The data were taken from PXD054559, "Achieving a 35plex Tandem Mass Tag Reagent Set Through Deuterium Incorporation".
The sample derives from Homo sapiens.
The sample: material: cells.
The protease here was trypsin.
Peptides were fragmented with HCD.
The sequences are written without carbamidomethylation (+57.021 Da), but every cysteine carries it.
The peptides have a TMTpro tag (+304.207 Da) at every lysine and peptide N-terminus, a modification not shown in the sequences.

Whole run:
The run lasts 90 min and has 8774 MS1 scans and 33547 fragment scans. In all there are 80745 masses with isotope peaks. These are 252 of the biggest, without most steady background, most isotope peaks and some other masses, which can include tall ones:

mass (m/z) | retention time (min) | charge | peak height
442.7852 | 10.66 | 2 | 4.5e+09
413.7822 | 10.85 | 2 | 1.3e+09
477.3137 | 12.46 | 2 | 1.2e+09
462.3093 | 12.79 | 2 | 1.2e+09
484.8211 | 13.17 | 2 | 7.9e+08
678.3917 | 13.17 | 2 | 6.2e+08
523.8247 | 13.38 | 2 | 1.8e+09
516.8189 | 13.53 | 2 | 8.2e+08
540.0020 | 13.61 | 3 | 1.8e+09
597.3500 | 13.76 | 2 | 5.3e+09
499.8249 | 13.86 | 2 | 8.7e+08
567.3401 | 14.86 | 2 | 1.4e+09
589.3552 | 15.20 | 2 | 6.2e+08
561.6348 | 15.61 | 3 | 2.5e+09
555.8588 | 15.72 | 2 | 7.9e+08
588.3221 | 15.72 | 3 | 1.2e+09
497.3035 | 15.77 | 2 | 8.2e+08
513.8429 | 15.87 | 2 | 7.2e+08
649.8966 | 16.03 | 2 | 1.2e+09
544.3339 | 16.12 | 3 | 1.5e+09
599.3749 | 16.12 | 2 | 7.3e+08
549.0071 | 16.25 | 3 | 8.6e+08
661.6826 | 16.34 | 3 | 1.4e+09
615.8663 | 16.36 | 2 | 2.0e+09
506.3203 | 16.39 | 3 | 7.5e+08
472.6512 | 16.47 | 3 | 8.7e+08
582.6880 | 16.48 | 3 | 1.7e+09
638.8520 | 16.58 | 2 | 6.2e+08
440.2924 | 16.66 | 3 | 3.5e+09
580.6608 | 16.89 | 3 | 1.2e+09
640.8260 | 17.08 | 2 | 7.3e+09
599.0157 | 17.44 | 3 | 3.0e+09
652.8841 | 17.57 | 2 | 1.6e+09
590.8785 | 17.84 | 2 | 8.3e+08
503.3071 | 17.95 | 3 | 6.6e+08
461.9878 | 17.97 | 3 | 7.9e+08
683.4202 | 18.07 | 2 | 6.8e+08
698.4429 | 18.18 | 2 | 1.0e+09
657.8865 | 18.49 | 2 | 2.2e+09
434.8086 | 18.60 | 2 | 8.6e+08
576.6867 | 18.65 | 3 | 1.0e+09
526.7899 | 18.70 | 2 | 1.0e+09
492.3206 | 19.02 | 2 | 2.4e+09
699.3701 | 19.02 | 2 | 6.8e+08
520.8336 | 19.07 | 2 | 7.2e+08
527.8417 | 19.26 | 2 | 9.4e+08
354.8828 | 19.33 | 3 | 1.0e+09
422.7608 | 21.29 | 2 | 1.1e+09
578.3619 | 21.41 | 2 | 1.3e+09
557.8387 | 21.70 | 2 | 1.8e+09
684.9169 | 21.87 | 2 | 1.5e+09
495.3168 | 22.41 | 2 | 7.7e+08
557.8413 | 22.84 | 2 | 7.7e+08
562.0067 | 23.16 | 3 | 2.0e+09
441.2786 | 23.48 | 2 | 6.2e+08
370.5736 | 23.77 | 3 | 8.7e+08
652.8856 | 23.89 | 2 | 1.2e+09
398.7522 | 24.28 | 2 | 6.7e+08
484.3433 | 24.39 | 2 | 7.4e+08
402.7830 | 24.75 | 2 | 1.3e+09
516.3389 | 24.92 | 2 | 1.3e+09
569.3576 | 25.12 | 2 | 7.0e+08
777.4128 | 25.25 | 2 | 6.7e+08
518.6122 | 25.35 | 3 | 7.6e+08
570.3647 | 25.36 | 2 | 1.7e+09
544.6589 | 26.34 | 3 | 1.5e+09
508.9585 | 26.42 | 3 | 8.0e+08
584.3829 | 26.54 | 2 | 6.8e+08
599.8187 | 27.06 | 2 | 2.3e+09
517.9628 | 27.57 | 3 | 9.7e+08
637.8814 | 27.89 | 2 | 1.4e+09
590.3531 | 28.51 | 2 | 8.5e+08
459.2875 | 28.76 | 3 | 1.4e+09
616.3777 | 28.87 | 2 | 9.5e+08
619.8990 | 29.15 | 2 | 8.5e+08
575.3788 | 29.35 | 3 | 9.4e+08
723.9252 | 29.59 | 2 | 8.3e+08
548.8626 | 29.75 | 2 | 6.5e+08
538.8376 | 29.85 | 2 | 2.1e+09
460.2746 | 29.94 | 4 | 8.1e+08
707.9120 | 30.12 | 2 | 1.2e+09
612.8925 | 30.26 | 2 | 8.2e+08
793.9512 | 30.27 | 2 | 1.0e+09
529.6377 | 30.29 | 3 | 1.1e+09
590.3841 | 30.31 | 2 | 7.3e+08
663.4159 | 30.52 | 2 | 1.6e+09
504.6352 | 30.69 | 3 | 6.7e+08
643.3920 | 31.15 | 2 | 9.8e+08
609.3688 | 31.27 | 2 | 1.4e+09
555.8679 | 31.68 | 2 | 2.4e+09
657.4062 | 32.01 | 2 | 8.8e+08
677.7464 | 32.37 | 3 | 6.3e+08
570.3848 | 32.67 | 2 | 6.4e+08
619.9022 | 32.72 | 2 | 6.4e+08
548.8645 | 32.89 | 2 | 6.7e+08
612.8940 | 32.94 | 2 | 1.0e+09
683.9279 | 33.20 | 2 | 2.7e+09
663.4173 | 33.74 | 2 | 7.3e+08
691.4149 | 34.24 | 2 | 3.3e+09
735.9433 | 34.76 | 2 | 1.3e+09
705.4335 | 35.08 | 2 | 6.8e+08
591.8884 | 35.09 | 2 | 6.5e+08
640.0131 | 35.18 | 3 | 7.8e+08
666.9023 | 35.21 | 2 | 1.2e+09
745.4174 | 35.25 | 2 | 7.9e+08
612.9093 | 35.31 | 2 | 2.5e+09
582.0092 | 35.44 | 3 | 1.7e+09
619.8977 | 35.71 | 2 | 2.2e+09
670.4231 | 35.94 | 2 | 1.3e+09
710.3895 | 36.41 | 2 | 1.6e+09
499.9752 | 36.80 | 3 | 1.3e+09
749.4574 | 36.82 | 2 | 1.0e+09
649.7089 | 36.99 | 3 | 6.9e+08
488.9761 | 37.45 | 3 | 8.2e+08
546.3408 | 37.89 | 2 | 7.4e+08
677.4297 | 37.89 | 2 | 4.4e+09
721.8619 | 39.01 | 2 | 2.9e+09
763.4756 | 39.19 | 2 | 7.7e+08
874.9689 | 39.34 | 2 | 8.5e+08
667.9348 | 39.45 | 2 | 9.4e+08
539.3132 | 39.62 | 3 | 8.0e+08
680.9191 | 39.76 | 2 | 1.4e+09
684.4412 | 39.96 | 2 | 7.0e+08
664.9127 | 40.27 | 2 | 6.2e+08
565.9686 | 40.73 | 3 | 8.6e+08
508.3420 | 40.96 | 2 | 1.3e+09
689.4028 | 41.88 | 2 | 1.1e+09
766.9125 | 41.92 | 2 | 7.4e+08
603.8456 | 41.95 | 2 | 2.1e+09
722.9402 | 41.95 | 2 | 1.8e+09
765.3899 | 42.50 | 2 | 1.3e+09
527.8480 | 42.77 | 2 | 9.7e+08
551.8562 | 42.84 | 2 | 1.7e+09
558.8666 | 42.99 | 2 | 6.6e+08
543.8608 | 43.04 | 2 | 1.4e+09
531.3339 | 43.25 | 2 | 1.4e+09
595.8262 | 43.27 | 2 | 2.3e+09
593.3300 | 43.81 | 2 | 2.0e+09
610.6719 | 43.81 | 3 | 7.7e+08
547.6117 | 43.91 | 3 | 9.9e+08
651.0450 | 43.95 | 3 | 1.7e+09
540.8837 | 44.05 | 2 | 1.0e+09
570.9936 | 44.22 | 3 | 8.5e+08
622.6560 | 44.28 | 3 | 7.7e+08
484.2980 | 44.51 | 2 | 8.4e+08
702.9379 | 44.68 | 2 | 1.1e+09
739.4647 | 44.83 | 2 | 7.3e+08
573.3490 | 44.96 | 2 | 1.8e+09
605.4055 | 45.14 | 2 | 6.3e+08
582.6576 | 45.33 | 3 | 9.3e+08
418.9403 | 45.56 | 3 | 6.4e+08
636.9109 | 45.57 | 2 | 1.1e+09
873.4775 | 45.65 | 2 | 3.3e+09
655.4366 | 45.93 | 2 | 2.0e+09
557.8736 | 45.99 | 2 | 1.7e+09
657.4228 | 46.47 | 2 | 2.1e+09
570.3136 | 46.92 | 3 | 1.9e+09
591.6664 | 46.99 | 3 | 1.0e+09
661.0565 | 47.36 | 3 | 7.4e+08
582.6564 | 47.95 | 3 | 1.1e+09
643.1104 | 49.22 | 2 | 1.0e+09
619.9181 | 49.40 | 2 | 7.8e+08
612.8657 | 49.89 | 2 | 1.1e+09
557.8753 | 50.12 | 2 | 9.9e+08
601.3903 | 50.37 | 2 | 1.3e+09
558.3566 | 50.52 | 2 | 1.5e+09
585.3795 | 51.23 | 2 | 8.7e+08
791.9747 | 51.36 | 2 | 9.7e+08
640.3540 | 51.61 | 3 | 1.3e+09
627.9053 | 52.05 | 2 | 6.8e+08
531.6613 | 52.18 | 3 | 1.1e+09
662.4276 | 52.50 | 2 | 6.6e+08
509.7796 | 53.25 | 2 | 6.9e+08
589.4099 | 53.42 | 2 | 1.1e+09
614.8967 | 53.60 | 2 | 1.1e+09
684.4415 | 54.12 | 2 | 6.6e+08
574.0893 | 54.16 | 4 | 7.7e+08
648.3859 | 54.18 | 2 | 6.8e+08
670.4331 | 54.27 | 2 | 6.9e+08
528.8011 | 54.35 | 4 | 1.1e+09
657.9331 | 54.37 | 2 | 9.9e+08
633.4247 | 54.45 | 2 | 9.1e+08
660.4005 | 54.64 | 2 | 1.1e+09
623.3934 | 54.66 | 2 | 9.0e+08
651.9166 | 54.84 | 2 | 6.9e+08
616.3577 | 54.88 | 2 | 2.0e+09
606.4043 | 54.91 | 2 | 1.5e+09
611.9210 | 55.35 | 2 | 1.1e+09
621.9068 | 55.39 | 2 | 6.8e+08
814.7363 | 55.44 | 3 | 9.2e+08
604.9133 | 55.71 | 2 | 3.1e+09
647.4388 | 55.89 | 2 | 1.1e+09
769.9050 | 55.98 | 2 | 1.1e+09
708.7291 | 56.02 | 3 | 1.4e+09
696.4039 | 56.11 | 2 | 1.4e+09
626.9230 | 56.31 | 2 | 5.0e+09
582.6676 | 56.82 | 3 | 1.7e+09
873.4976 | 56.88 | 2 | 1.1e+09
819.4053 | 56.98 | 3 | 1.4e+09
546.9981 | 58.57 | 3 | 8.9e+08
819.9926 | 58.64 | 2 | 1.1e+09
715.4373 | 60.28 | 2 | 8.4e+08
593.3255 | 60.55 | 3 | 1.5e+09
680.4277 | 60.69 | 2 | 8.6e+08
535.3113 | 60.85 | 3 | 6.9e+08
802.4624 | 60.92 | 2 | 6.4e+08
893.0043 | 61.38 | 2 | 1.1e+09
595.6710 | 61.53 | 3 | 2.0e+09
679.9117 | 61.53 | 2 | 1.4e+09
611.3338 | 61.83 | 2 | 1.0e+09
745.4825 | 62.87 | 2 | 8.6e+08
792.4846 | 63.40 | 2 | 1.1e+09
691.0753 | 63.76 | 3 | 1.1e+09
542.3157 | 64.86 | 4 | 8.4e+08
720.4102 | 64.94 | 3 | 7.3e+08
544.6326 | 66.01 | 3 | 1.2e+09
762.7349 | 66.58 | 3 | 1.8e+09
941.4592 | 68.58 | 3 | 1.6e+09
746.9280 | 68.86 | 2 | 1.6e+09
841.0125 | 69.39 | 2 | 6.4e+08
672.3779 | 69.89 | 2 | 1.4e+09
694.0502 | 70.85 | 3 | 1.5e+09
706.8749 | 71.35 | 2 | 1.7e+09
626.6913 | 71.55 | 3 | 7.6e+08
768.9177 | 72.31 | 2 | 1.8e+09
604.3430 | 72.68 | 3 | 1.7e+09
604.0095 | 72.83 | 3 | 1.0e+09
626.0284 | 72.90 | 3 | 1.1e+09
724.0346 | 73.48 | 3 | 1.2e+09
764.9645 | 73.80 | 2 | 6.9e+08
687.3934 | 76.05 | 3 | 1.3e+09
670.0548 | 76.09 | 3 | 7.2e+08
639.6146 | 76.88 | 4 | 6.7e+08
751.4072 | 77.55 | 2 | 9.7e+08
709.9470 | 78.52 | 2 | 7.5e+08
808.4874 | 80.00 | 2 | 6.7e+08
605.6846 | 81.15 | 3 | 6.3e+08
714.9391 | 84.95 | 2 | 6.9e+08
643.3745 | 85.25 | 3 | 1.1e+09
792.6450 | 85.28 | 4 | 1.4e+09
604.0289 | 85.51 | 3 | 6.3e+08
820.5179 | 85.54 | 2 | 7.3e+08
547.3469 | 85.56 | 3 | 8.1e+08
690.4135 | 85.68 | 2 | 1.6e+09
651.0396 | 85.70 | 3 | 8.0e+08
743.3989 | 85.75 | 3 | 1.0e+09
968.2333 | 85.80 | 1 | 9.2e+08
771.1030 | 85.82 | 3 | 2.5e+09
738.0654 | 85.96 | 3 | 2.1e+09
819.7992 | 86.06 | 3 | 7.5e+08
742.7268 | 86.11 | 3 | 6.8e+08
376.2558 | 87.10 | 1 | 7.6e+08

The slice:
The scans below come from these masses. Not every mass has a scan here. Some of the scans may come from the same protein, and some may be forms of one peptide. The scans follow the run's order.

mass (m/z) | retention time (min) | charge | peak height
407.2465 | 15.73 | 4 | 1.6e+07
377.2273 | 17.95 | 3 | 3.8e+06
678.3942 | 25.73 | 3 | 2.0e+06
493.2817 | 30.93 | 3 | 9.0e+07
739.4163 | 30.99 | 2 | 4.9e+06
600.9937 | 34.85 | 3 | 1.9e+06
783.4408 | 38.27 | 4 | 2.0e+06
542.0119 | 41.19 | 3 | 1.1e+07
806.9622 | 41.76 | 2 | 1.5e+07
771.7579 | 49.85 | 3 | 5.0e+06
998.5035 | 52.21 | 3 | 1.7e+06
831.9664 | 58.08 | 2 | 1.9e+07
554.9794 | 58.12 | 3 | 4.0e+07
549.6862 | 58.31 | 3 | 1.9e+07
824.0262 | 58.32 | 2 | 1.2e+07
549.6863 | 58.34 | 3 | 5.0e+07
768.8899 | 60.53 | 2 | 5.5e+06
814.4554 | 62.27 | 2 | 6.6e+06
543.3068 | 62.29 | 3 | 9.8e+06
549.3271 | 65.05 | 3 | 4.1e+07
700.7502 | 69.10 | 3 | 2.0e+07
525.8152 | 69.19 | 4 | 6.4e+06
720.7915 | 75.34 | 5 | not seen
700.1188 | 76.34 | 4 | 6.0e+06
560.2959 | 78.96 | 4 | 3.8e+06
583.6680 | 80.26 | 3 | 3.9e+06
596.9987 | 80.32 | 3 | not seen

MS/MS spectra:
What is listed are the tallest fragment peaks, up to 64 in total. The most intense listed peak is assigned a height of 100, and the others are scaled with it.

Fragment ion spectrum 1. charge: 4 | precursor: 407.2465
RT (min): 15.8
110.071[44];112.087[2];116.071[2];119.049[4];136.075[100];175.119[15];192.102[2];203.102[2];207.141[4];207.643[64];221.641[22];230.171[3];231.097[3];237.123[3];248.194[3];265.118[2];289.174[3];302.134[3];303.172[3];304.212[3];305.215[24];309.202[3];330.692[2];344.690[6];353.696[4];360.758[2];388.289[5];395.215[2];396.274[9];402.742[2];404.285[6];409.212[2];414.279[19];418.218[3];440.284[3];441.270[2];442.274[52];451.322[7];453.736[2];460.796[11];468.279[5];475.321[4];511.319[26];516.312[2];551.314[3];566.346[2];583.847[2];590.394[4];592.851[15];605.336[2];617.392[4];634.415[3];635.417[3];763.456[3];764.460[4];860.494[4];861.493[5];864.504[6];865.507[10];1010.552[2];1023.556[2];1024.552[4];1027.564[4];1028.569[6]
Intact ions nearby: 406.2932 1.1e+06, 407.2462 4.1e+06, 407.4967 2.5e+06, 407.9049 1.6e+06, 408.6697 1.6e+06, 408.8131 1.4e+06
ID: HYTEAIKR
Confidence: 99%
Competing matches: nothing close
From: Stress-induced-phosphoprotein 1 (STIP1, P31948)
Annotation: 110.071 (H immonium); 112.087 (R-NH3 immonium); 136.075 (Y immonium); 175.119 (y1); 203.102 (internal TE-CO); 221.641 (b1++); 231.097 (internal TE); 237.123 (internal YT-CO); 265.118 (internal YT); 302.134 (internal TEA); 303.172 (b2++); 304.212 (y2++); 305.215 (intact tag); 344.690 (b3-H2O++); 353.696 (b3++); 360.758 (y3++); 396.274 (y4++); 402.742 (prec-H2O++++); 409.212 (b4-H2O++); 414.279 (a1); 418.218 (b4++); 442.274 (b1); 453.736 (b5++); 460.796 (y5++); 511.319 (y6++); 583.847 (y7-H2O++); 590.394 (y2-NH3); 592.851 (y7++); 605.336 (b2)

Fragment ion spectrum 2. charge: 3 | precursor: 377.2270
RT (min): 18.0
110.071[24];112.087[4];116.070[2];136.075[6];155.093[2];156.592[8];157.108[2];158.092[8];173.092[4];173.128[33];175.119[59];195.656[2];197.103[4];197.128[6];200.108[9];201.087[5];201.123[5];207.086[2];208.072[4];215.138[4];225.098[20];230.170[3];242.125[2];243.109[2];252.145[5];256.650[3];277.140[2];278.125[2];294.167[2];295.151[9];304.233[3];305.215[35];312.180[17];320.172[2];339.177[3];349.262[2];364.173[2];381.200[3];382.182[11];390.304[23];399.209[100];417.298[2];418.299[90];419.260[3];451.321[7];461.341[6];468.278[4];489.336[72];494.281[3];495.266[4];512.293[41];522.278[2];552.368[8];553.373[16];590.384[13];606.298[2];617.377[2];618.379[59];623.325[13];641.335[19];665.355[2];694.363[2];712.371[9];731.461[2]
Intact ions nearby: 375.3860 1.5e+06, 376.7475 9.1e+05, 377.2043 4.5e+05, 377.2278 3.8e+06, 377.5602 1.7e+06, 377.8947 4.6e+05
ID: LAEISHR
Confidence: 99%
Competing matches: nothing close
From: Dedicator of cytokinesis protein 7 (DOCK7, Q96N67) (or a close relative)
Annotation: 110.071 (H immonium); 112.087 (R-NH3 immonium); 156.592 (y2++); 157.108 (y1-H2O); 158.092 (y1-NH3); 173.092 (internal AE-CO); 173.128 (internal IS-CO); 175.119 (y1); 197.103 (internal SH-CO); 200.108 (y3++); 201.087 (internal AE); 201.123 (internal IS); 207.086 (internal SH-H2O); 225.098 (internal SH); 256.650 (y4++); 294.167 (y2-H2O); 295.151 (y2-NH3); 305.215 (intact tag); 312.180 (y2); 381.200 (y3-H2O); 382.182 (y3-NH3); 390.304 (a1); 399.209 (y3); 418.299 (b1); 461.341 (a2); 489.336 (b2); 494.281 (y4-H2O); 495.266 (y4-NH3); 512.293 (y4); 590.384 (a3); 618.379 (b3); 623.325 (y5-H2O); 641.335 (y5); 694.363 (y6-H2O); 712.371 (y6); 731.461 (b4)

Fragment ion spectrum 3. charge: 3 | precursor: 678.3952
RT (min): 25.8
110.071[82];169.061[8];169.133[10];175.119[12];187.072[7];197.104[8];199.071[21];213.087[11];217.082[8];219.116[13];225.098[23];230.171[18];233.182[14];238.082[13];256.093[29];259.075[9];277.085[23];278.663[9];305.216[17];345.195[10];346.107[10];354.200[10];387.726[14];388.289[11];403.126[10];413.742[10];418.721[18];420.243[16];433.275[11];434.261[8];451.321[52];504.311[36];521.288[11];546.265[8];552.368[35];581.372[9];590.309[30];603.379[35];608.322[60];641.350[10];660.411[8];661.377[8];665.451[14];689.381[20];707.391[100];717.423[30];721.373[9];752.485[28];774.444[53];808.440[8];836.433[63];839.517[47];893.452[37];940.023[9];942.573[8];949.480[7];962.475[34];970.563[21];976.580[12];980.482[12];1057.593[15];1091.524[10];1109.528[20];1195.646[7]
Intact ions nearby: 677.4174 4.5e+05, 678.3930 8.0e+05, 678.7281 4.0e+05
ID: GAAVNGPVSHSSLTK
Confidence: 99%
Competing matches: nothing close
From: Zinc finger protein 644 (ZNF644, Q9H582)
Annotation: 110.071 (H immonium); 197.104 (internal SH-CO); 225.098 (internal SH); 305.216 (intact tag); 433.275 (b2); 451.321 (y1); 504.311 (b3); 552.368 (y2); 603.379 (b4); 641.350 (b11++); 665.451 (y3); 707.391 (y11-NH3++); 717.423 (b5); 752.485 (y4); 774.444 (b6); 839.517 (y5); 942.573 (a8); 970.563 (b8); 976.580 (y6); 1057.593 (b9)

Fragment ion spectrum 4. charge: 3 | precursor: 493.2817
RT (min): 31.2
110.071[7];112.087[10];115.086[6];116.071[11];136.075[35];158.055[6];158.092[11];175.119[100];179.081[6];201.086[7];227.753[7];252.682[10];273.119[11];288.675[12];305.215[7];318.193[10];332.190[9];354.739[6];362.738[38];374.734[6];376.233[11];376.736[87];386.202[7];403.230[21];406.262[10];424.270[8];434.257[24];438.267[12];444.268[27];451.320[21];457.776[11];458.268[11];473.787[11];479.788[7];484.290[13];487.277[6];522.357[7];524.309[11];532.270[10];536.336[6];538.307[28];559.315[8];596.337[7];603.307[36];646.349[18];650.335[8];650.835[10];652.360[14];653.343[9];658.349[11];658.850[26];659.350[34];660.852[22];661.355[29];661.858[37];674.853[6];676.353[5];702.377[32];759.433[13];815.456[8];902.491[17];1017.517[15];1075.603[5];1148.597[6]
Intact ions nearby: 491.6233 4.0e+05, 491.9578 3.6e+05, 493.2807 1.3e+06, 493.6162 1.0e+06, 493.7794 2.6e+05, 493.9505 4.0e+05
ID: RDSIVAELDR
Confidence: 99%
Competing matches: nothing close
From: Coatomer subunit epsilon (COPE, O14579)
Annotation: 112.087 (R-NH3 immonium); 158.092 (y1-NH3); 175.119 (y1); 273.119 (y2-NH3); 288.675 (b2++); 305.215 (intact tag); 332.190 (b3++); 386.202 (y3-NH3); 403.230 (y3); 438.267 (b5++); 473.787 (b6++); 487.277 (prec-H2O+++); 532.270 (y4); 538.307 (b7++); 559.315 (b2-NH3); 603.307 (y5); 646.349 (b3-NH3); 652.360 (b9++); 702.377 (y6); 759.433 (b4-NH3); 815.456 (y7); 902.491 (y8); 1017.517 (y9); 1075.603 (b7)

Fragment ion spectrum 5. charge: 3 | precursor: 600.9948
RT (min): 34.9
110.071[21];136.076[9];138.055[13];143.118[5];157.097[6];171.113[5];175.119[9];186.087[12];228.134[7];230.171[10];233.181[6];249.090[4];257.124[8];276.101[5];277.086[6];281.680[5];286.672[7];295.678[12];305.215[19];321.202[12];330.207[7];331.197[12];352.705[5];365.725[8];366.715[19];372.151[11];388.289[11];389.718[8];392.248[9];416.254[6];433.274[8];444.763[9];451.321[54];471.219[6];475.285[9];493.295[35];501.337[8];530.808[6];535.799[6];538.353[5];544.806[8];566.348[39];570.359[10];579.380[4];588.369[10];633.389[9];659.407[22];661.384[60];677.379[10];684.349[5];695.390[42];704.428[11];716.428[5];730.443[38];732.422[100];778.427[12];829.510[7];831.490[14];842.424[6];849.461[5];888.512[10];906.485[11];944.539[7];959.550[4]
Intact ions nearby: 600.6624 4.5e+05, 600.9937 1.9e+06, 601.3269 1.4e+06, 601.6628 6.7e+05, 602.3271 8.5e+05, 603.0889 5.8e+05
ID: STPAAVGAM[+15.9949]EDK
Confidence: 99%
Competing matches: nothing close
From: Testin (TES, Q9UGI8)
Annotation: 143.118 (internal AV-CO); 157.097 (internal VG); 171.113 (internal AV); 228.134 (internal AVG); 249.090 (internal M[+15.9949]E-CO); 276.101 (internal GAM[+15.9949]); 277.086 (internal M[+15.9949]E); 305.215 (intact tag); 392.248 (b1); 451.321 (y1); 475.285 (b2-H2O); 493.295 (b2); 566.348 (y2); 633.389 (a4); 661.384 (b4); 677.379 (y3-H2O); 695.390 (y3); 704.428 (a5); 732.422 (b5); 778.427 (y4-CH4SO); 831.490 (b6); 842.424 (y4); 849.461 (y5-CH4SO); 888.512 (b7); 906.485 (y6-CH4SO); 959.550 (b8)

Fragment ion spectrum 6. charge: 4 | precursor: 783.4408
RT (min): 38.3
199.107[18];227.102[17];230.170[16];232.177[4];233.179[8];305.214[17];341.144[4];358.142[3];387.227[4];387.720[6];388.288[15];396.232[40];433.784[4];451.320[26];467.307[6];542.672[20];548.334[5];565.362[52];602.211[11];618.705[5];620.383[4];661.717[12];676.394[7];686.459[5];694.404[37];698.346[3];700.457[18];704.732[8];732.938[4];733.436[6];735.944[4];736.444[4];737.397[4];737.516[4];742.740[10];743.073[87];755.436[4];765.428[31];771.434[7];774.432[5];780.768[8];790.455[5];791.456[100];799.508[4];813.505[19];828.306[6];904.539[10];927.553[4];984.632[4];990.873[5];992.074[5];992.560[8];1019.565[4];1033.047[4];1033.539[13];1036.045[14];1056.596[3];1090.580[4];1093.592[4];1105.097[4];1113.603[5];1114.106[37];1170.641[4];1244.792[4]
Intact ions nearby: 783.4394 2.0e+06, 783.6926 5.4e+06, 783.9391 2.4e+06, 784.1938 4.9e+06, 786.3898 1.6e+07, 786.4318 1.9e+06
ID: KETKPEPMEEDLPENK
Confidence: 99%
Competing matches: nothing close
From: Stress-induced-phosphoprotein 1 (STIP1, P31948)
Annotation: 199.107 (internal PE-CO); 227.102 (internal PE); 305.214 (intact tag); 341.144 (internal PEN); 358.142 (internal EPM); 387.227 (y4-H2O++); 387.720 (y4-NH3++); 396.232 (y4++); 433.784 (b2++); 451.320 (y1); 467.307 (b4+++); 542.672 (b6+++); 548.334 (y2-NH3); 565.362 (y2); 602.211 (internal PMEED); 618.705 (b8+++); 661.717 (b9+++); 676.394 (y3-H2O); 694.404 (y3); 700.457 (b4++); 704.732 (b10+++); 737.516 (b1); 743.073 (b11+++); 774.432 (y4-NH3); 780.768 (b12+++); 791.456 (y4); 813.505 (b6++); 904.539 (y5); 927.553 (b8++); 992.074 (b9++); 1019.565 (y6); 1056.596 (b10++); 1105.097 (b11-H2O++); 1114.106 (b11++); 1170.641 (b12++)

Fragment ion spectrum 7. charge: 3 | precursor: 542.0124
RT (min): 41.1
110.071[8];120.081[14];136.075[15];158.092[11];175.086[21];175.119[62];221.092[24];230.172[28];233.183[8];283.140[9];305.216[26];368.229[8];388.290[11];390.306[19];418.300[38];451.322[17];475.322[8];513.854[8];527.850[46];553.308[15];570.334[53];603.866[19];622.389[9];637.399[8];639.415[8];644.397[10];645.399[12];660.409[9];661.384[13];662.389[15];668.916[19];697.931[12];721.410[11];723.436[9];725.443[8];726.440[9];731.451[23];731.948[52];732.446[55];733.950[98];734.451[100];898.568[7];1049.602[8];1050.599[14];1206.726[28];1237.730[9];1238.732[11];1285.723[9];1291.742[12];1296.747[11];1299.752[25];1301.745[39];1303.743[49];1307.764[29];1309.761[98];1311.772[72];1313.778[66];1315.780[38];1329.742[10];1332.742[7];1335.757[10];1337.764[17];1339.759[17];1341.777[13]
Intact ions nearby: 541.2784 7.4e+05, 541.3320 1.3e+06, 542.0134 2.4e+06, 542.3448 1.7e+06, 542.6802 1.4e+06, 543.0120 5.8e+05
ID: IGFKPAGGIR
Confidence: 99%
Competing matches: nothing close
From: Deoxyribose-phosphate aldolase (DERA, Q9Y315)
Annotation: 120.081 (F immonium); 158.092 (y1-NH3); 175.119 (y1); 283.140 (internal PAGG); 305.216 (intact tag); 390.306 (a1); 418.300 (b1); 475.322 (b2); 527.850 (b4++); 553.308 (y6-NH3); 570.334 (y6); 603.866 (y9++); 622.389 (b3); 637.399 (internal GFK); 660.409 (b8-NH3++); 668.916 (b8++); 734.451 (internal GFKP); 1206.726 (y9)

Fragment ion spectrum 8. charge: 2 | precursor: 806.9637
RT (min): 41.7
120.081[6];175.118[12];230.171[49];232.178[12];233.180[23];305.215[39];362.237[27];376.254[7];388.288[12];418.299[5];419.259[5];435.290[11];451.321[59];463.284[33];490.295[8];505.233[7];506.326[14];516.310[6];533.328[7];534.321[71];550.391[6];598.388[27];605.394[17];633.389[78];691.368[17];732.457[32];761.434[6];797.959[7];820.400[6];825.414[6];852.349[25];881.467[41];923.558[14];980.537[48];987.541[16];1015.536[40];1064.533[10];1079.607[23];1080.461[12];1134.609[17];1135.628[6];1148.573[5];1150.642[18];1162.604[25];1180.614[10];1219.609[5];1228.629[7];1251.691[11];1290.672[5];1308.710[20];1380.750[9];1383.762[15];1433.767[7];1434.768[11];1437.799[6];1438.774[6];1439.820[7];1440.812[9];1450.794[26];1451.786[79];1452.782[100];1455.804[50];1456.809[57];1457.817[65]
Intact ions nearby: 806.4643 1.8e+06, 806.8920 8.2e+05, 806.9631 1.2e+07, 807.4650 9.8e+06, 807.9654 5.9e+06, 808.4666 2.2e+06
ID: GTAVVN[-17.0265]GEFK
Confidence: 70%
Competing matches: nothing close
From: Thioredoxin-dependent peroxide reductase, mitochondrial (PRDX3, P30048), if the peptide is right
Annotation: 120.081 (F immonium); 305.215 (intact tag); 362.237 (b1); 435.290 (a2); 451.321 (y1); 463.284 (b2); 506.326 (a3); 516.310 (b3-H2O); 534.321 (b3); 598.388 (y2); 605.394 (a4); 633.389 (b4); 732.457 (b5); 797.959 (prec-H2O++); 881.467 (y5); 980.537 (y6); 987.541 (a8); 1015.536 (b8); 1079.607 (y7); 1134.609 (a9); 1150.642 (y8); 1162.604 (b9); 1251.691 (y9)

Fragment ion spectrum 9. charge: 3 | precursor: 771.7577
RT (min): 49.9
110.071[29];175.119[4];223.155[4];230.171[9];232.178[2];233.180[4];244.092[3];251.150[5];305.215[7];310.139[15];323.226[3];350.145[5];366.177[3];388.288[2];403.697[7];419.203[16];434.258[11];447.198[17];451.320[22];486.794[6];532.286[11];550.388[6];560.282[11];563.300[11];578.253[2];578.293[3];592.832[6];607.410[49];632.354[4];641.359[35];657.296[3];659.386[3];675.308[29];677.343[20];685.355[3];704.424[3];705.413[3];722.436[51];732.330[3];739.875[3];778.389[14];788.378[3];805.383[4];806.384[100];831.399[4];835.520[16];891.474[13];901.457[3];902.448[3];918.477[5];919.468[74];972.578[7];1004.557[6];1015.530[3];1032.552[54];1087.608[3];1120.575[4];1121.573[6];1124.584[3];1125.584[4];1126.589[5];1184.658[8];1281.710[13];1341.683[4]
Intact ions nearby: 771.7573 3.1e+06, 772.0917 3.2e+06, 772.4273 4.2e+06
ID: EENEILPPDHLN[+0.9840]GVK
Confidence: 99%
Competing matches: nothing close
From: 45 kDa calcium-binding protein (SDF4, Q9BRK5)
Annotation: 110.071 (H immonium); 223.155 (internal HL-CO); 244.092 (internal EN); 251.150 (internal HL); 305.215 (intact tag); 310.139 (internal PPD); 350.145 (internal PDH); 366.177 (internal DHL); 434.258 (b1); 447.198 (internal PPDH); 451.320 (y1); 486.794 (y6++); 550.388 (y2); 560.282 (internal PPDHL); 563.300 (b2); 578.253 (internal PDHLN[+0.9840]); 592.832 (y8++); 607.410 (y3); 632.354 (y9-H2O++); 641.359 (y9++); 675.308 (internal PPDHLN[+0.9840]); 677.343 (b3); 704.424 (y4-H2O); 705.413 (y4-NH3); 722.436 (y4); 739.875 (b10++); 778.389 (a4); 788.378 (b4-H2O); 806.384 (b4); 835.520 (y5); 891.474 (a5); 901.457 (b5-H2O); 902.448 (b5-NH3); 919.468 (b5); 972.578 (y6); 1004.557 (a6); 1015.530 (b6-NH3); 1032.552 (b6); 1087.608 (y7); 1184.658 (y8); 1281.710 (y9); 1341.683 (b9)

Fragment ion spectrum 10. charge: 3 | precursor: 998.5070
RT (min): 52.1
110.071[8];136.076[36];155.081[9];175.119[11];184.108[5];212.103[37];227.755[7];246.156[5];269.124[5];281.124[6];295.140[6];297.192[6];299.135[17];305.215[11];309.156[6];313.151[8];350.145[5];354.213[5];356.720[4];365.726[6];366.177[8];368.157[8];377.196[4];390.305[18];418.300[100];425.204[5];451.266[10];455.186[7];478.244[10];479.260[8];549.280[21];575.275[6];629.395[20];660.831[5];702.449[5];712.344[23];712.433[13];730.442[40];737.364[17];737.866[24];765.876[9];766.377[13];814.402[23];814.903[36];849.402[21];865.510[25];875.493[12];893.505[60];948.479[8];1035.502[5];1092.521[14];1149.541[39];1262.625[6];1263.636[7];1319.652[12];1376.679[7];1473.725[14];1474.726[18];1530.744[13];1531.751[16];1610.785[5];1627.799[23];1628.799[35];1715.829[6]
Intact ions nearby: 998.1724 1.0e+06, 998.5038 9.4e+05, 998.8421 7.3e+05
ID: LPNTYPNSSSPGPGGLGGSVHYATMAR at M+1
Confidence: 98%
Competing matches: nothing close
From: Dedicator of cytokinesis protein 7 (DOCK7, Q96N67)
Annotation: 110.071 (H immonium); 136.076 (Y immonium); 155.081 (internal PG); 175.119 (y1); 184.108 (internal PN-CO); 212.103 (internal PN); 246.156 (y2); 269.124 (internal GPGG); 281.124 (internal PNS-H2O); 295.140 (internal PNT-H2O); 299.135 (internal PNS); 305.215 (intact tag); 309.156 (internal PGPG); 313.151 (internal PNT); 366.177 (internal PGPGG); 377.196 (y3); 390.305 (a1); 418.300 (b1); 425.204 (y7++); 478.244 (y4); 479.260 (internal PGPGGL); 549.280 (y5); 575.275 (y11++); 629.395 (b3); 702.449 (a4); 712.344 (y6); 712.433 (b4-H2O); 730.442 (b4); 737.364 (y15++); 737.866 (y15++ iso1); 765.876 (y16++); 766.377 (y16++ iso1); 814.402 (y17++); 814.903 (y17++ iso1); 849.402 (y7); 865.510 (a5); 875.493 (b5-H2O); 893.505 (b5); 948.479 (y8); 1035.502 (y9); 1092.521 (y10); 1149.541 (y11); 1262.625 (y12); 1263.636 (y12 iso1); 1319.652 (y13); 1376.679 (y14); 1473.725 (y15); 1474.726 (y15 iso1); 1530.744 (y16); 1531.751 (y16 iso1); 1610.785 (y17-NH3); 1627.799 (y17); 1628.799 (y17 iso1)

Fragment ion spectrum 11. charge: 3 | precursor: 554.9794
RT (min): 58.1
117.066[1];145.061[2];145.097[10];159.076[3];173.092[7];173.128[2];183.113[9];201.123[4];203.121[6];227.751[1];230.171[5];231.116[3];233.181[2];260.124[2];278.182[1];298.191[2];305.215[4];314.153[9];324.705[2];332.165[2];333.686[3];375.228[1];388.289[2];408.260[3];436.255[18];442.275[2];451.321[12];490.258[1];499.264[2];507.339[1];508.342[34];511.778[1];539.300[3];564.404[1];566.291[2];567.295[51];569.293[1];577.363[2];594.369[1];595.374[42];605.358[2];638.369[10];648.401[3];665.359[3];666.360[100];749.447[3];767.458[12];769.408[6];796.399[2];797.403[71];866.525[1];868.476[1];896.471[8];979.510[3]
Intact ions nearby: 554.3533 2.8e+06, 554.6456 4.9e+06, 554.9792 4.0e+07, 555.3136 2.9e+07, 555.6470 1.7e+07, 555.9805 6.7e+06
ID: MMVMVTASGK
Confidence: 99%
Competing matches: nothing close
From: ER membrane protein complex subunit 1 (EMC1, Q8N766)
Annotation: 117.066 (internal SG-CO); 145.061 (internal SG); 145.097 (internal TA-CO); 159.076 (internal AS); 173.092 (internal TA); 173.128 (internal VT-CO); 183.113 (internal VT-H2O); 201.123 (internal VT); 203.121 (internal MV-CO); 231.116 (internal MV); 260.124 (internal TAS); 298.191 (y3++); 305.215 (intact tag); 314.153 (internal MVT-H2O); 324.705 (y4-H2O++); 332.165 (internal MVT); 375.228 (y5-H2O++); 408.260 (a1); 436.255 (b1); 451.321 (y1); 508.342 (y2); 539.300 (a2); 567.295 (b2); 577.363 (y3-H2O); 595.374 (y3); 638.369 (a3); 648.401 (y4-H2O); 666.360 (b3); 749.447 (y5-H2O); 767.458 (y5); 769.408 (a4); 797.403 (b4); 866.525 (y6); 868.476 (a5); 896.471 (b5); 979.510 (b6-H2O)

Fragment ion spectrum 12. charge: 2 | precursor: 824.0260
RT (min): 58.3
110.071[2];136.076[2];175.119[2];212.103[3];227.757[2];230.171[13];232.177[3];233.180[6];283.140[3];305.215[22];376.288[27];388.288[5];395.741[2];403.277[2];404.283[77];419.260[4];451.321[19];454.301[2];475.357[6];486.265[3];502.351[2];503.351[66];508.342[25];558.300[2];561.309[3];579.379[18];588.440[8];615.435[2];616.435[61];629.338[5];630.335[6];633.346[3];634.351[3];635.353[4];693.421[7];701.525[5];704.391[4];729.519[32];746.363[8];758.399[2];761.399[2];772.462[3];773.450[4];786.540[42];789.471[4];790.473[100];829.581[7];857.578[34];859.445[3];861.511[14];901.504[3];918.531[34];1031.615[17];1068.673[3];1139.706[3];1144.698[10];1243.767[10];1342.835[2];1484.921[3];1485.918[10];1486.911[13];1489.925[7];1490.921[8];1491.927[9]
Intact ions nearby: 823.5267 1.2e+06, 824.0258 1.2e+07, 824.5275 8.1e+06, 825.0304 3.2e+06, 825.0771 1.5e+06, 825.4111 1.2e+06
ID: VVLLGAPNAGK
Confidence: 99%
Competing matches: nothing close
From: GTPase Era, mitochondrial (ERAL1, O75616)
Annotation: 212.103 (internal PN); 283.140 (internal APN); 305.215 (intact tag); 376.288 (a1); 395.741 (y5++); 404.283 (b1); 451.321 (y1); 475.357 (a2); 503.351 (b2); 508.342 (y2); 579.379 (y3); 588.440 (a3); 616.435 (b3); 693.421 (y4); 701.525 (a4); 729.519 (b4); 773.450 (y5-NH3); 786.540 (b5); 790.473 (y5); 829.581 (a6); 857.578 (b6); 861.511 (y6); 901.504 (y7-NH3); 918.531 (y7); 1031.615 (y8); 1068.673 (b8); 1139.706 (b9); 1144.698 (y9); 1243.767 (y10)

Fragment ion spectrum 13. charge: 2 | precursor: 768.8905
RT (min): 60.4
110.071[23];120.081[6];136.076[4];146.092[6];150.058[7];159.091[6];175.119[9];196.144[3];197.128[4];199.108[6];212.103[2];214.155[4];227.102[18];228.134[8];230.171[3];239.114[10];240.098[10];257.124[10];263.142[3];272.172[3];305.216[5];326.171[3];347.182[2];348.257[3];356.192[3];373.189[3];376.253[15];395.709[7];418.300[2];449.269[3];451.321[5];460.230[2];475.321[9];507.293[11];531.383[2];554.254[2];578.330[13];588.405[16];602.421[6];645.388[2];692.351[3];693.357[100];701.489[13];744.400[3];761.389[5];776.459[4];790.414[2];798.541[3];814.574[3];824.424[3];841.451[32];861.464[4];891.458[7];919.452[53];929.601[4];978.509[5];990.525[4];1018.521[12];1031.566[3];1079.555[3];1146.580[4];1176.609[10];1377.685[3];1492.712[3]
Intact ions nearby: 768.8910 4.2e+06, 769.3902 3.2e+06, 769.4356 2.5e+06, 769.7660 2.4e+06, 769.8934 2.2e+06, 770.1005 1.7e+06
ID: AMADPEVQQIM
Confidence: 99%
Competing matches: nothing close
From: Stress-induced-phosphoprotein 1 (STIP1, P31948)
Annotation: 150.058 (y1); 199.108 (internal PE-CO); 227.102 (internal PE); 228.134 (internal VQ); 257.124 (internal QQ); 263.142 (y2); 305.216 (intact tag); 326.171 (internal PEV); 348.257 (a1); 356.192 (internal VQQ); 373.189 (y3-H2O); 376.253 (b1); 507.293 (b2); 578.330 (b3); 693.357 (b4); 790.414 (b5); 891.458 (a6); 919.452 (b6); 990.525 (a7); 1018.521 (b7); 1146.580 (b8)

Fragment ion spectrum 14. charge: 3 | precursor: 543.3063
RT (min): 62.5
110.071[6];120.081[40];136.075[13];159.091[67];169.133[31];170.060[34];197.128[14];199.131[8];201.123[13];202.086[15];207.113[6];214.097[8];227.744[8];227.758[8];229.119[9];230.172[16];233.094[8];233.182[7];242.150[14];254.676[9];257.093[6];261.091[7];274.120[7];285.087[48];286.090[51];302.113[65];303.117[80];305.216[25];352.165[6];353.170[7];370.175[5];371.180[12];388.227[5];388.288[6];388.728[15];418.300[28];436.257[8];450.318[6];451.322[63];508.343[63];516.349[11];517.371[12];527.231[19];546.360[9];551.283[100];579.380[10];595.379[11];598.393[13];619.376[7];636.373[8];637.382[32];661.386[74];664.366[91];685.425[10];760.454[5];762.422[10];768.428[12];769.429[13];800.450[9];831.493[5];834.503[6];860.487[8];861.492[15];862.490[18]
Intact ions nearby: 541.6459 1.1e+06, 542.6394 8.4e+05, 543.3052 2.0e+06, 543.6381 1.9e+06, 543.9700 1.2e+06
ID: MDIPVMEGK
Confidence: 99%
Competing matches: nothing close
From: Putative monooxygenase p33MONOX (KIAA1191, Q96A73)
Annotation: 254.676 (y2++); 305.216 (intact tag); 436.257 (b1); 451.322 (y1); 508.343 (y2); 551.283 (b2); 619.376 (y3-H2O); 636.373 (a3); 637.382 (y3); 664.366 (b3); 768.428 (y4); 860.487 (b5)

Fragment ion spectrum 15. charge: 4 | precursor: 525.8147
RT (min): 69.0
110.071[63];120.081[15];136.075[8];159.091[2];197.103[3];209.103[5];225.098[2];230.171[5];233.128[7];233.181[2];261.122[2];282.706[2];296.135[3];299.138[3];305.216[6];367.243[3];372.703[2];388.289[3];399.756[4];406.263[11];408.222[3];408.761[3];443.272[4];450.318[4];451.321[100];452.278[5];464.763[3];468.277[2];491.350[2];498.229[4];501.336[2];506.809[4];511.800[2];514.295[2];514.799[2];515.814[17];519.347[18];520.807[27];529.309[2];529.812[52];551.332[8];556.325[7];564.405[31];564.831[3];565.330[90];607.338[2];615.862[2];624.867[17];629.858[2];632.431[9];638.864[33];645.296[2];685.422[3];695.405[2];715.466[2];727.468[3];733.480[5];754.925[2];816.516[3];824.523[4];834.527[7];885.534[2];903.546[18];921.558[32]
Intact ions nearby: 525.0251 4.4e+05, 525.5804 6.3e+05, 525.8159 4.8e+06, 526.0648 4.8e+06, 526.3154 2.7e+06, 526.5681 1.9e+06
ID: TILTTSHAFPYIK
Confidence: 99%
Competing matches: nothing close
From: Dedicator of cytokinesis protein 7 (DOCK7, Q96N67)
Annotation: 110.071 (H immonium); 120.081 (F immonium); 136.075 (Y immonium); 197.103 (internal SH-CO); 209.103 (internal HA); 225.098 (internal SH); 233.128 (internal PY-CO); 261.122 (internal PY); 282.706 (y2++); 296.135 (internal SHA); 305.216 (intact tag); 406.263 (b1); 451.321 (y1); 491.350 (a2); 501.336 (b2-H2O); 519.347 (b2); 520.807 (b7-H2O++); 529.812 (b7++); 556.325 (b8-H2O++); 564.405 (y2); 565.330 (b8++); 629.858 (b9-H2O++); 632.431 (b3); 638.864 (b9++); 715.466 (b4-H2O); 727.468 (y3); 733.480 (b4); 816.516 (b5-H2O); 824.523 (y4); 834.527 (b5); 903.546 (b6-H2O); 921.558 (b6)

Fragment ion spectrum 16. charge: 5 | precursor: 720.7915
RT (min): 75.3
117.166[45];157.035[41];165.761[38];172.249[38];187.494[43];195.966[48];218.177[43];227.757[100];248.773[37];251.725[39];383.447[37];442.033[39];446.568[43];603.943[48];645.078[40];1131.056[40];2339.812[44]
ID: unknown

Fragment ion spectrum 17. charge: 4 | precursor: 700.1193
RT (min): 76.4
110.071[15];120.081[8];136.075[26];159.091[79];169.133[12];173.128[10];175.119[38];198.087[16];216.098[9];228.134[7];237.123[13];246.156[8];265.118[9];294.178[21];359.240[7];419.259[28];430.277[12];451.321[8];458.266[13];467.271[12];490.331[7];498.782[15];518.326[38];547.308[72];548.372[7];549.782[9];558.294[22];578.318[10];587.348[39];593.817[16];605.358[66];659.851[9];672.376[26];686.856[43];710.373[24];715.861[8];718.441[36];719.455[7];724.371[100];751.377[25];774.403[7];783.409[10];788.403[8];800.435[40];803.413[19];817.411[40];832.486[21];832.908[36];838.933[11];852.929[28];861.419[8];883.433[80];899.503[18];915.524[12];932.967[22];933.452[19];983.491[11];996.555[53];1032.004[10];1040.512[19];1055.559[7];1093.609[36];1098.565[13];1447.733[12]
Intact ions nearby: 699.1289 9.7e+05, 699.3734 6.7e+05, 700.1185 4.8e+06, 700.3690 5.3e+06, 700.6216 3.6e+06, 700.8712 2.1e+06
ID: NVSINTVTYEWAPPVQNQALAR plus a sodium ion in place of a proton (+21.982 Da), site not determined
Confidence: 90%
Competing matches: nothing close
From: Testin (TES, Q9UGI8)
Annotation: 136.075 (Y immonium); 159.091 (W immonium); 175.119 (y1); 198.087 (internal NT-H2O); 216.098 (internal NT); 228.134 (internal IN); 237.123 (internal TY-CO); 246.156 (y2); 265.118 (internal TY); 294.178 (internal PPV); 359.240 (y3); 419.259 (b1); 430.277 (y4); 490.331 (a2); 498.782 (y9++); 518.326 (b2); 547.308 (y10++); 587.348 (b3-H2O); 605.358 (b3); 672.376 (y6); 718.441 (b4); 751.377 (y13++); 783.409 (y7-NH3); 800.435 (y7); 832.486 (b5); 832.908 (y14++); 883.433 (y15++); 899.503 (y8); 915.524 (b6-H2O); 932.967 (y16++); 983.491 (y17++); 996.555 (y9); 1032.004 (y18-NH3++); 1040.512 (y18++); 1093.609 (y10); 1447.733 (b10)

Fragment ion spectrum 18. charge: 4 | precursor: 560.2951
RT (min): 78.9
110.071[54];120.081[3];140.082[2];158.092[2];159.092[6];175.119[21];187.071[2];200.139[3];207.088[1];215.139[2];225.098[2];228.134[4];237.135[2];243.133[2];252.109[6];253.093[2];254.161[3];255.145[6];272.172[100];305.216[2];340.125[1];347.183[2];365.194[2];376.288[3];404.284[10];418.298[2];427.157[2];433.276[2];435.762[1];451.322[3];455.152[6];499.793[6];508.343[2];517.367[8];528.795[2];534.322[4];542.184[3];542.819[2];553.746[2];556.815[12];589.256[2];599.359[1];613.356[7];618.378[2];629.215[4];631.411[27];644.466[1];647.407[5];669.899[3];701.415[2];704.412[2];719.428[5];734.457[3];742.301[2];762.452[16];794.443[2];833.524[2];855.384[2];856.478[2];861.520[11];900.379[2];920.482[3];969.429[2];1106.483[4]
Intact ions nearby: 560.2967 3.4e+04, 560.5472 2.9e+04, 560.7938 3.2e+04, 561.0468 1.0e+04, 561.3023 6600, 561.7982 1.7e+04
ID: VINMVHNLLSSHDSDPR
Confidence: 99%
Competing matches: nothing close
From: Dedicator of cytokinesis protein 7 (DOCK7, Q96N67)
Annotation: 110.071 (H immonium); 158.092 (y1-NH3); 175.119 (y1); 200.139 (internal IN-CO); 207.088 (internal SH-H2O); 225.098 (internal SH); 228.134 (internal IN); 237.135 (internal VH); 252.109 (internal HN); 253.093 (internal HD); 254.161 (y2-H2O); 255.145 (y2-NH3); 272.172 (y2); 305.216 (intact tag); 340.125 (internal SHD); 365.194 (internal HNL); 376.288 (a1); 404.284 (b1); 427.157 (internal SSHD); 455.152 (internal HDSD); 499.793 (b6++); 517.367 (b2); 556.815 (b7++); 589.256 (y5); 613.356 (b8++); 631.411 (b3); 669.899 (b9++); 704.412 (b10-H2O++); 734.457 (a4); 762.452 (b4); 833.524 (a5); 861.520 (b5); 900.379 (y8)

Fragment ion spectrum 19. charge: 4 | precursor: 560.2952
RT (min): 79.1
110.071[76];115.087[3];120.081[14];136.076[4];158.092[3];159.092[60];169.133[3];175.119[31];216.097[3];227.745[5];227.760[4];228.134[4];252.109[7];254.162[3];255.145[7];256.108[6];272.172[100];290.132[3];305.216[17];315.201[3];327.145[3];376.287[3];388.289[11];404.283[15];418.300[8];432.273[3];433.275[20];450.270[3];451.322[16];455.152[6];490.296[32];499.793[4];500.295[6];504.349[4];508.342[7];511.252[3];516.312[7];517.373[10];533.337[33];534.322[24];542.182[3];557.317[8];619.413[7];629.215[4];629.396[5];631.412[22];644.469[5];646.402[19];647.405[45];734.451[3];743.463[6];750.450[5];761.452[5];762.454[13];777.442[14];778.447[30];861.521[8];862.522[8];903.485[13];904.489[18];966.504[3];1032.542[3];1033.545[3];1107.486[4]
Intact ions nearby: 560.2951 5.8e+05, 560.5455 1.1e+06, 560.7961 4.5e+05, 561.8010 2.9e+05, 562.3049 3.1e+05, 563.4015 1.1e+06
The same precursor as scan 18 and at about the same time. The peaks in common include scan 18's b1, b2, b3, b4, b5, b6++, y1 and y2.
ID: VINMVHNLLSSHDSDPR
Confidence: 99%
Competing matches: nothing close
From: Dedicator of cytokinesis protein 7 (DOCK7, Q96N67)
Annotation: 110.071 (H immonium); 158.092 (y1-NH3); 175.119 (y1); 254.162 (y2-H2O); 255.145 (y2-NH3); 272.172 (y2); 305.216 (intact tag); 376.287 (a1); 404.283 (b1); 455.152 (internal HDSD); 499.793 (b6++); 517.373 (b2); 631.412 (b3); 762.454 (b4); 861.521 (b5); 862.522 (b5 iso1); 1032.542 (b16++)

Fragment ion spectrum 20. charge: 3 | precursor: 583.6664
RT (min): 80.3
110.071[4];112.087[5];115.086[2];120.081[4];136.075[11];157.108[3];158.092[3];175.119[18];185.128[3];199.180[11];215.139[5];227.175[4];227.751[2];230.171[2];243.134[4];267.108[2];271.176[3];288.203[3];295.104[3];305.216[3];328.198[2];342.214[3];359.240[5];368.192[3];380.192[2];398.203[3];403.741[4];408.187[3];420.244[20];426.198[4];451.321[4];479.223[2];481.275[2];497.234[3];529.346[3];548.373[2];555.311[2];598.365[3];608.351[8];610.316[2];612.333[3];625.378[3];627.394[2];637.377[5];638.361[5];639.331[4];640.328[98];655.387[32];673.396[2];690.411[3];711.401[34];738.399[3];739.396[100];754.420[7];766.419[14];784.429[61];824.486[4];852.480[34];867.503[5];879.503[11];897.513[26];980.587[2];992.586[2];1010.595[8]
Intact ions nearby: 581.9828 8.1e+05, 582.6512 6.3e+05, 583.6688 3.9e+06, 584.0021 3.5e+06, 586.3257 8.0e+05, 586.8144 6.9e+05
ID: DYGVLLEGS[-18.0106]GLALR
Confidence: 90%
Competing matches: nothing close
From: Thioredoxin-dependent peroxide reductase, mitochondrial (PRDX3, P30048)
Annotation: 112.087 (R-NH3 immonium); 136.075 (Y immonium); 157.108 (y1-H2O); 158.092 (y1-NH3); 175.119 (y1); 185.128 (internal LA); 199.180 (internal LL-CO); 215.139 (internal LE-CO); 227.175 (internal LL); 243.134 (internal LE); 271.176 (y2-NH3); 288.203 (y2); 305.216 (intact tag); 328.198 (y7++); 342.214 (y3-NH3); 359.240 (y3); 420.244 (b1); 529.346 (y5); 555.311 (a2); 598.365 (y6); 612.333 (a3); 637.377 (y7-H2O); 638.361 (y7-NH3); 640.328 (b3); 655.387 (y7); 711.401 (a4); 739.396 (b4); 766.419 (y8-H2O); 784.429 (y8); 824.486 (a5); 852.480 (b5); 879.503 (y9-H2O); 897.513 (y9); 992.586 (y10-H2O); 1010.595 (y10)

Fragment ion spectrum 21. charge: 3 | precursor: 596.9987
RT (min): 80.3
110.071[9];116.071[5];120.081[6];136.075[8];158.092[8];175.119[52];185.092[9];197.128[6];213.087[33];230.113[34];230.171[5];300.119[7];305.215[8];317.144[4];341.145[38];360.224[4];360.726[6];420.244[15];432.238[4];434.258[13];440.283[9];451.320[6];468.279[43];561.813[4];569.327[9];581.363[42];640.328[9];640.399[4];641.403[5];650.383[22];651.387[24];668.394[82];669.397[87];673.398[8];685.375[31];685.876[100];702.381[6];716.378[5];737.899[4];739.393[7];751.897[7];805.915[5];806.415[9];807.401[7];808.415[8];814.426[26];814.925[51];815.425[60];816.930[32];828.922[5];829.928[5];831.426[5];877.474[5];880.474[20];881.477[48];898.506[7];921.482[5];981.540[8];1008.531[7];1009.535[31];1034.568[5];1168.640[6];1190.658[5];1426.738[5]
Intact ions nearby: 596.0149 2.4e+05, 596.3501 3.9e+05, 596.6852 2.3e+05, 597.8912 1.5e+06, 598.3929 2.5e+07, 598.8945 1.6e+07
ID: DYGVLLEGSGLALR with a sodium ion in place of a proton (+21.982 Da); the site is not settled
Confidence: 40%
Competing matches: nothing close
From: Thioredoxin-dependent peroxide reductase, mitochondrial (PRDX3, P30048), if the peptide is right
Annotation: 136.075 (Y immonium); 158.092 (y1-NH3); 175.119 (y1); 305.215 (intact tag); 420.244 (b1); 640.328 (b3); 673.398 (y7); 685.375 (y13++); 739.393 (b4); 806.415 (y8-H2O); 807.401 (y8-NH3)

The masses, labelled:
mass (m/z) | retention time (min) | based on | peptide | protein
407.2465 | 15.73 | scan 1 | HYTEAIKR | STIP1
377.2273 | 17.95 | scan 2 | LAEISHR | DOCK7 (or a close relative)
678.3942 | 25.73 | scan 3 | GAAVNGPVSHSSLTK | ZNF644
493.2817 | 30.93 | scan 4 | RDSIVAELDR | COPE
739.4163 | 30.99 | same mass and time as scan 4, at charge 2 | RDSIVAELDR | COPE
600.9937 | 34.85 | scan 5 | STPAAVGAM[+15.9949]EDK | TES
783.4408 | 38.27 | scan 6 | KETKPEPMEEDLPENK | STIP1
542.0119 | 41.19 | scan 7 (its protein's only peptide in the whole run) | IGFKPAGGIR | DERA (rests on one peptide)
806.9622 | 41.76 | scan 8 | GTAVVN[-17.0265]GEFK (uncertain) | PRDX3, if the peptide is right
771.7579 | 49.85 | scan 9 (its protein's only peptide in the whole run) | EENEILPPDHLN[+0.9840]GVK | SDF4 (rests on one peptide)
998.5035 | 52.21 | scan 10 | LPNTYPNSSSPGPGGLGGSVHYATMAR at M+1 | DOCK7
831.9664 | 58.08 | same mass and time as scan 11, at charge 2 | MMVMVTASGK | EMC1
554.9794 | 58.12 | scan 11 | MMVMVTASGK | EMC1
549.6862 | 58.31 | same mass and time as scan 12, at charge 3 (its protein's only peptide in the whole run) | VVLLGAPNAGK | ERAL1 (rests on one peptide)
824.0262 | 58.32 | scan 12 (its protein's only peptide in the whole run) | VVLLGAPNAGK | ERAL1 (rests on one peptide)
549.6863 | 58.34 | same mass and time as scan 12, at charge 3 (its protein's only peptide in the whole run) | VVLLGAPNAGK | ERAL1 (rests on one peptide)
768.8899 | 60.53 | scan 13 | AMADPEVQQIM | STIP1
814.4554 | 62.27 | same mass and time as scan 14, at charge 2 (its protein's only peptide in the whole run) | MDIPVMEGK | KIAA1191 (rests on one peptide)
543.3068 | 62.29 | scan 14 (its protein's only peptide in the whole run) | MDIPVMEGK | KIAA1191 (rests on one peptide)
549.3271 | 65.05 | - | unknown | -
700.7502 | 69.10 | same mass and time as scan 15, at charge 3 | TILTTSHAFPYIK | DOCK7
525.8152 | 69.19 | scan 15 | TILTTSHAFPYIK | DOCK7
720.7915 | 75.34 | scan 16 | unknown | -
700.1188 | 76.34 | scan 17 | NVSINTVTYEWAPPVQNQALAR plus a sodium ion in place of a proton (+21.982 Da), site not determined | TES
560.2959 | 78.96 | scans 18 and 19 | VINMVHNLLSSHDSDPR | DOCK7
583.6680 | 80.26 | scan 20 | DYGVLLEGS[-18.0106]GLALR | PRDX3
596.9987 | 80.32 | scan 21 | DYGVLLEGSGLALR + a sodium ion in place of a proton (+21.982 Da) (site open) (only a guess) | PRDX3, if the peptide is right

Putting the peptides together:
- Scans 1, 6 and 13: 3 peptides of Stress-induced-phosphoprotein 1 (STIP1, P31948). These scans cover residues 207-222, 382-389 and 489-499 of its 543 residues.
- Scans 2, 10, 15, 18 and 19: 4 peptides of Dedicator of cytokinesis protein 7 (DOCK7, Q96N67). These scans cover residues 855-881, 1212-1228, 1870-1876 and 1965-1977 of its 2140 residues. 1 of the peptides could also come from a close relative.
- Scans 5 and 17: 2 peptides of Testin (TES, Q9UGI8). These scans cover residues 103-124 and 214-225 of its 421 residues.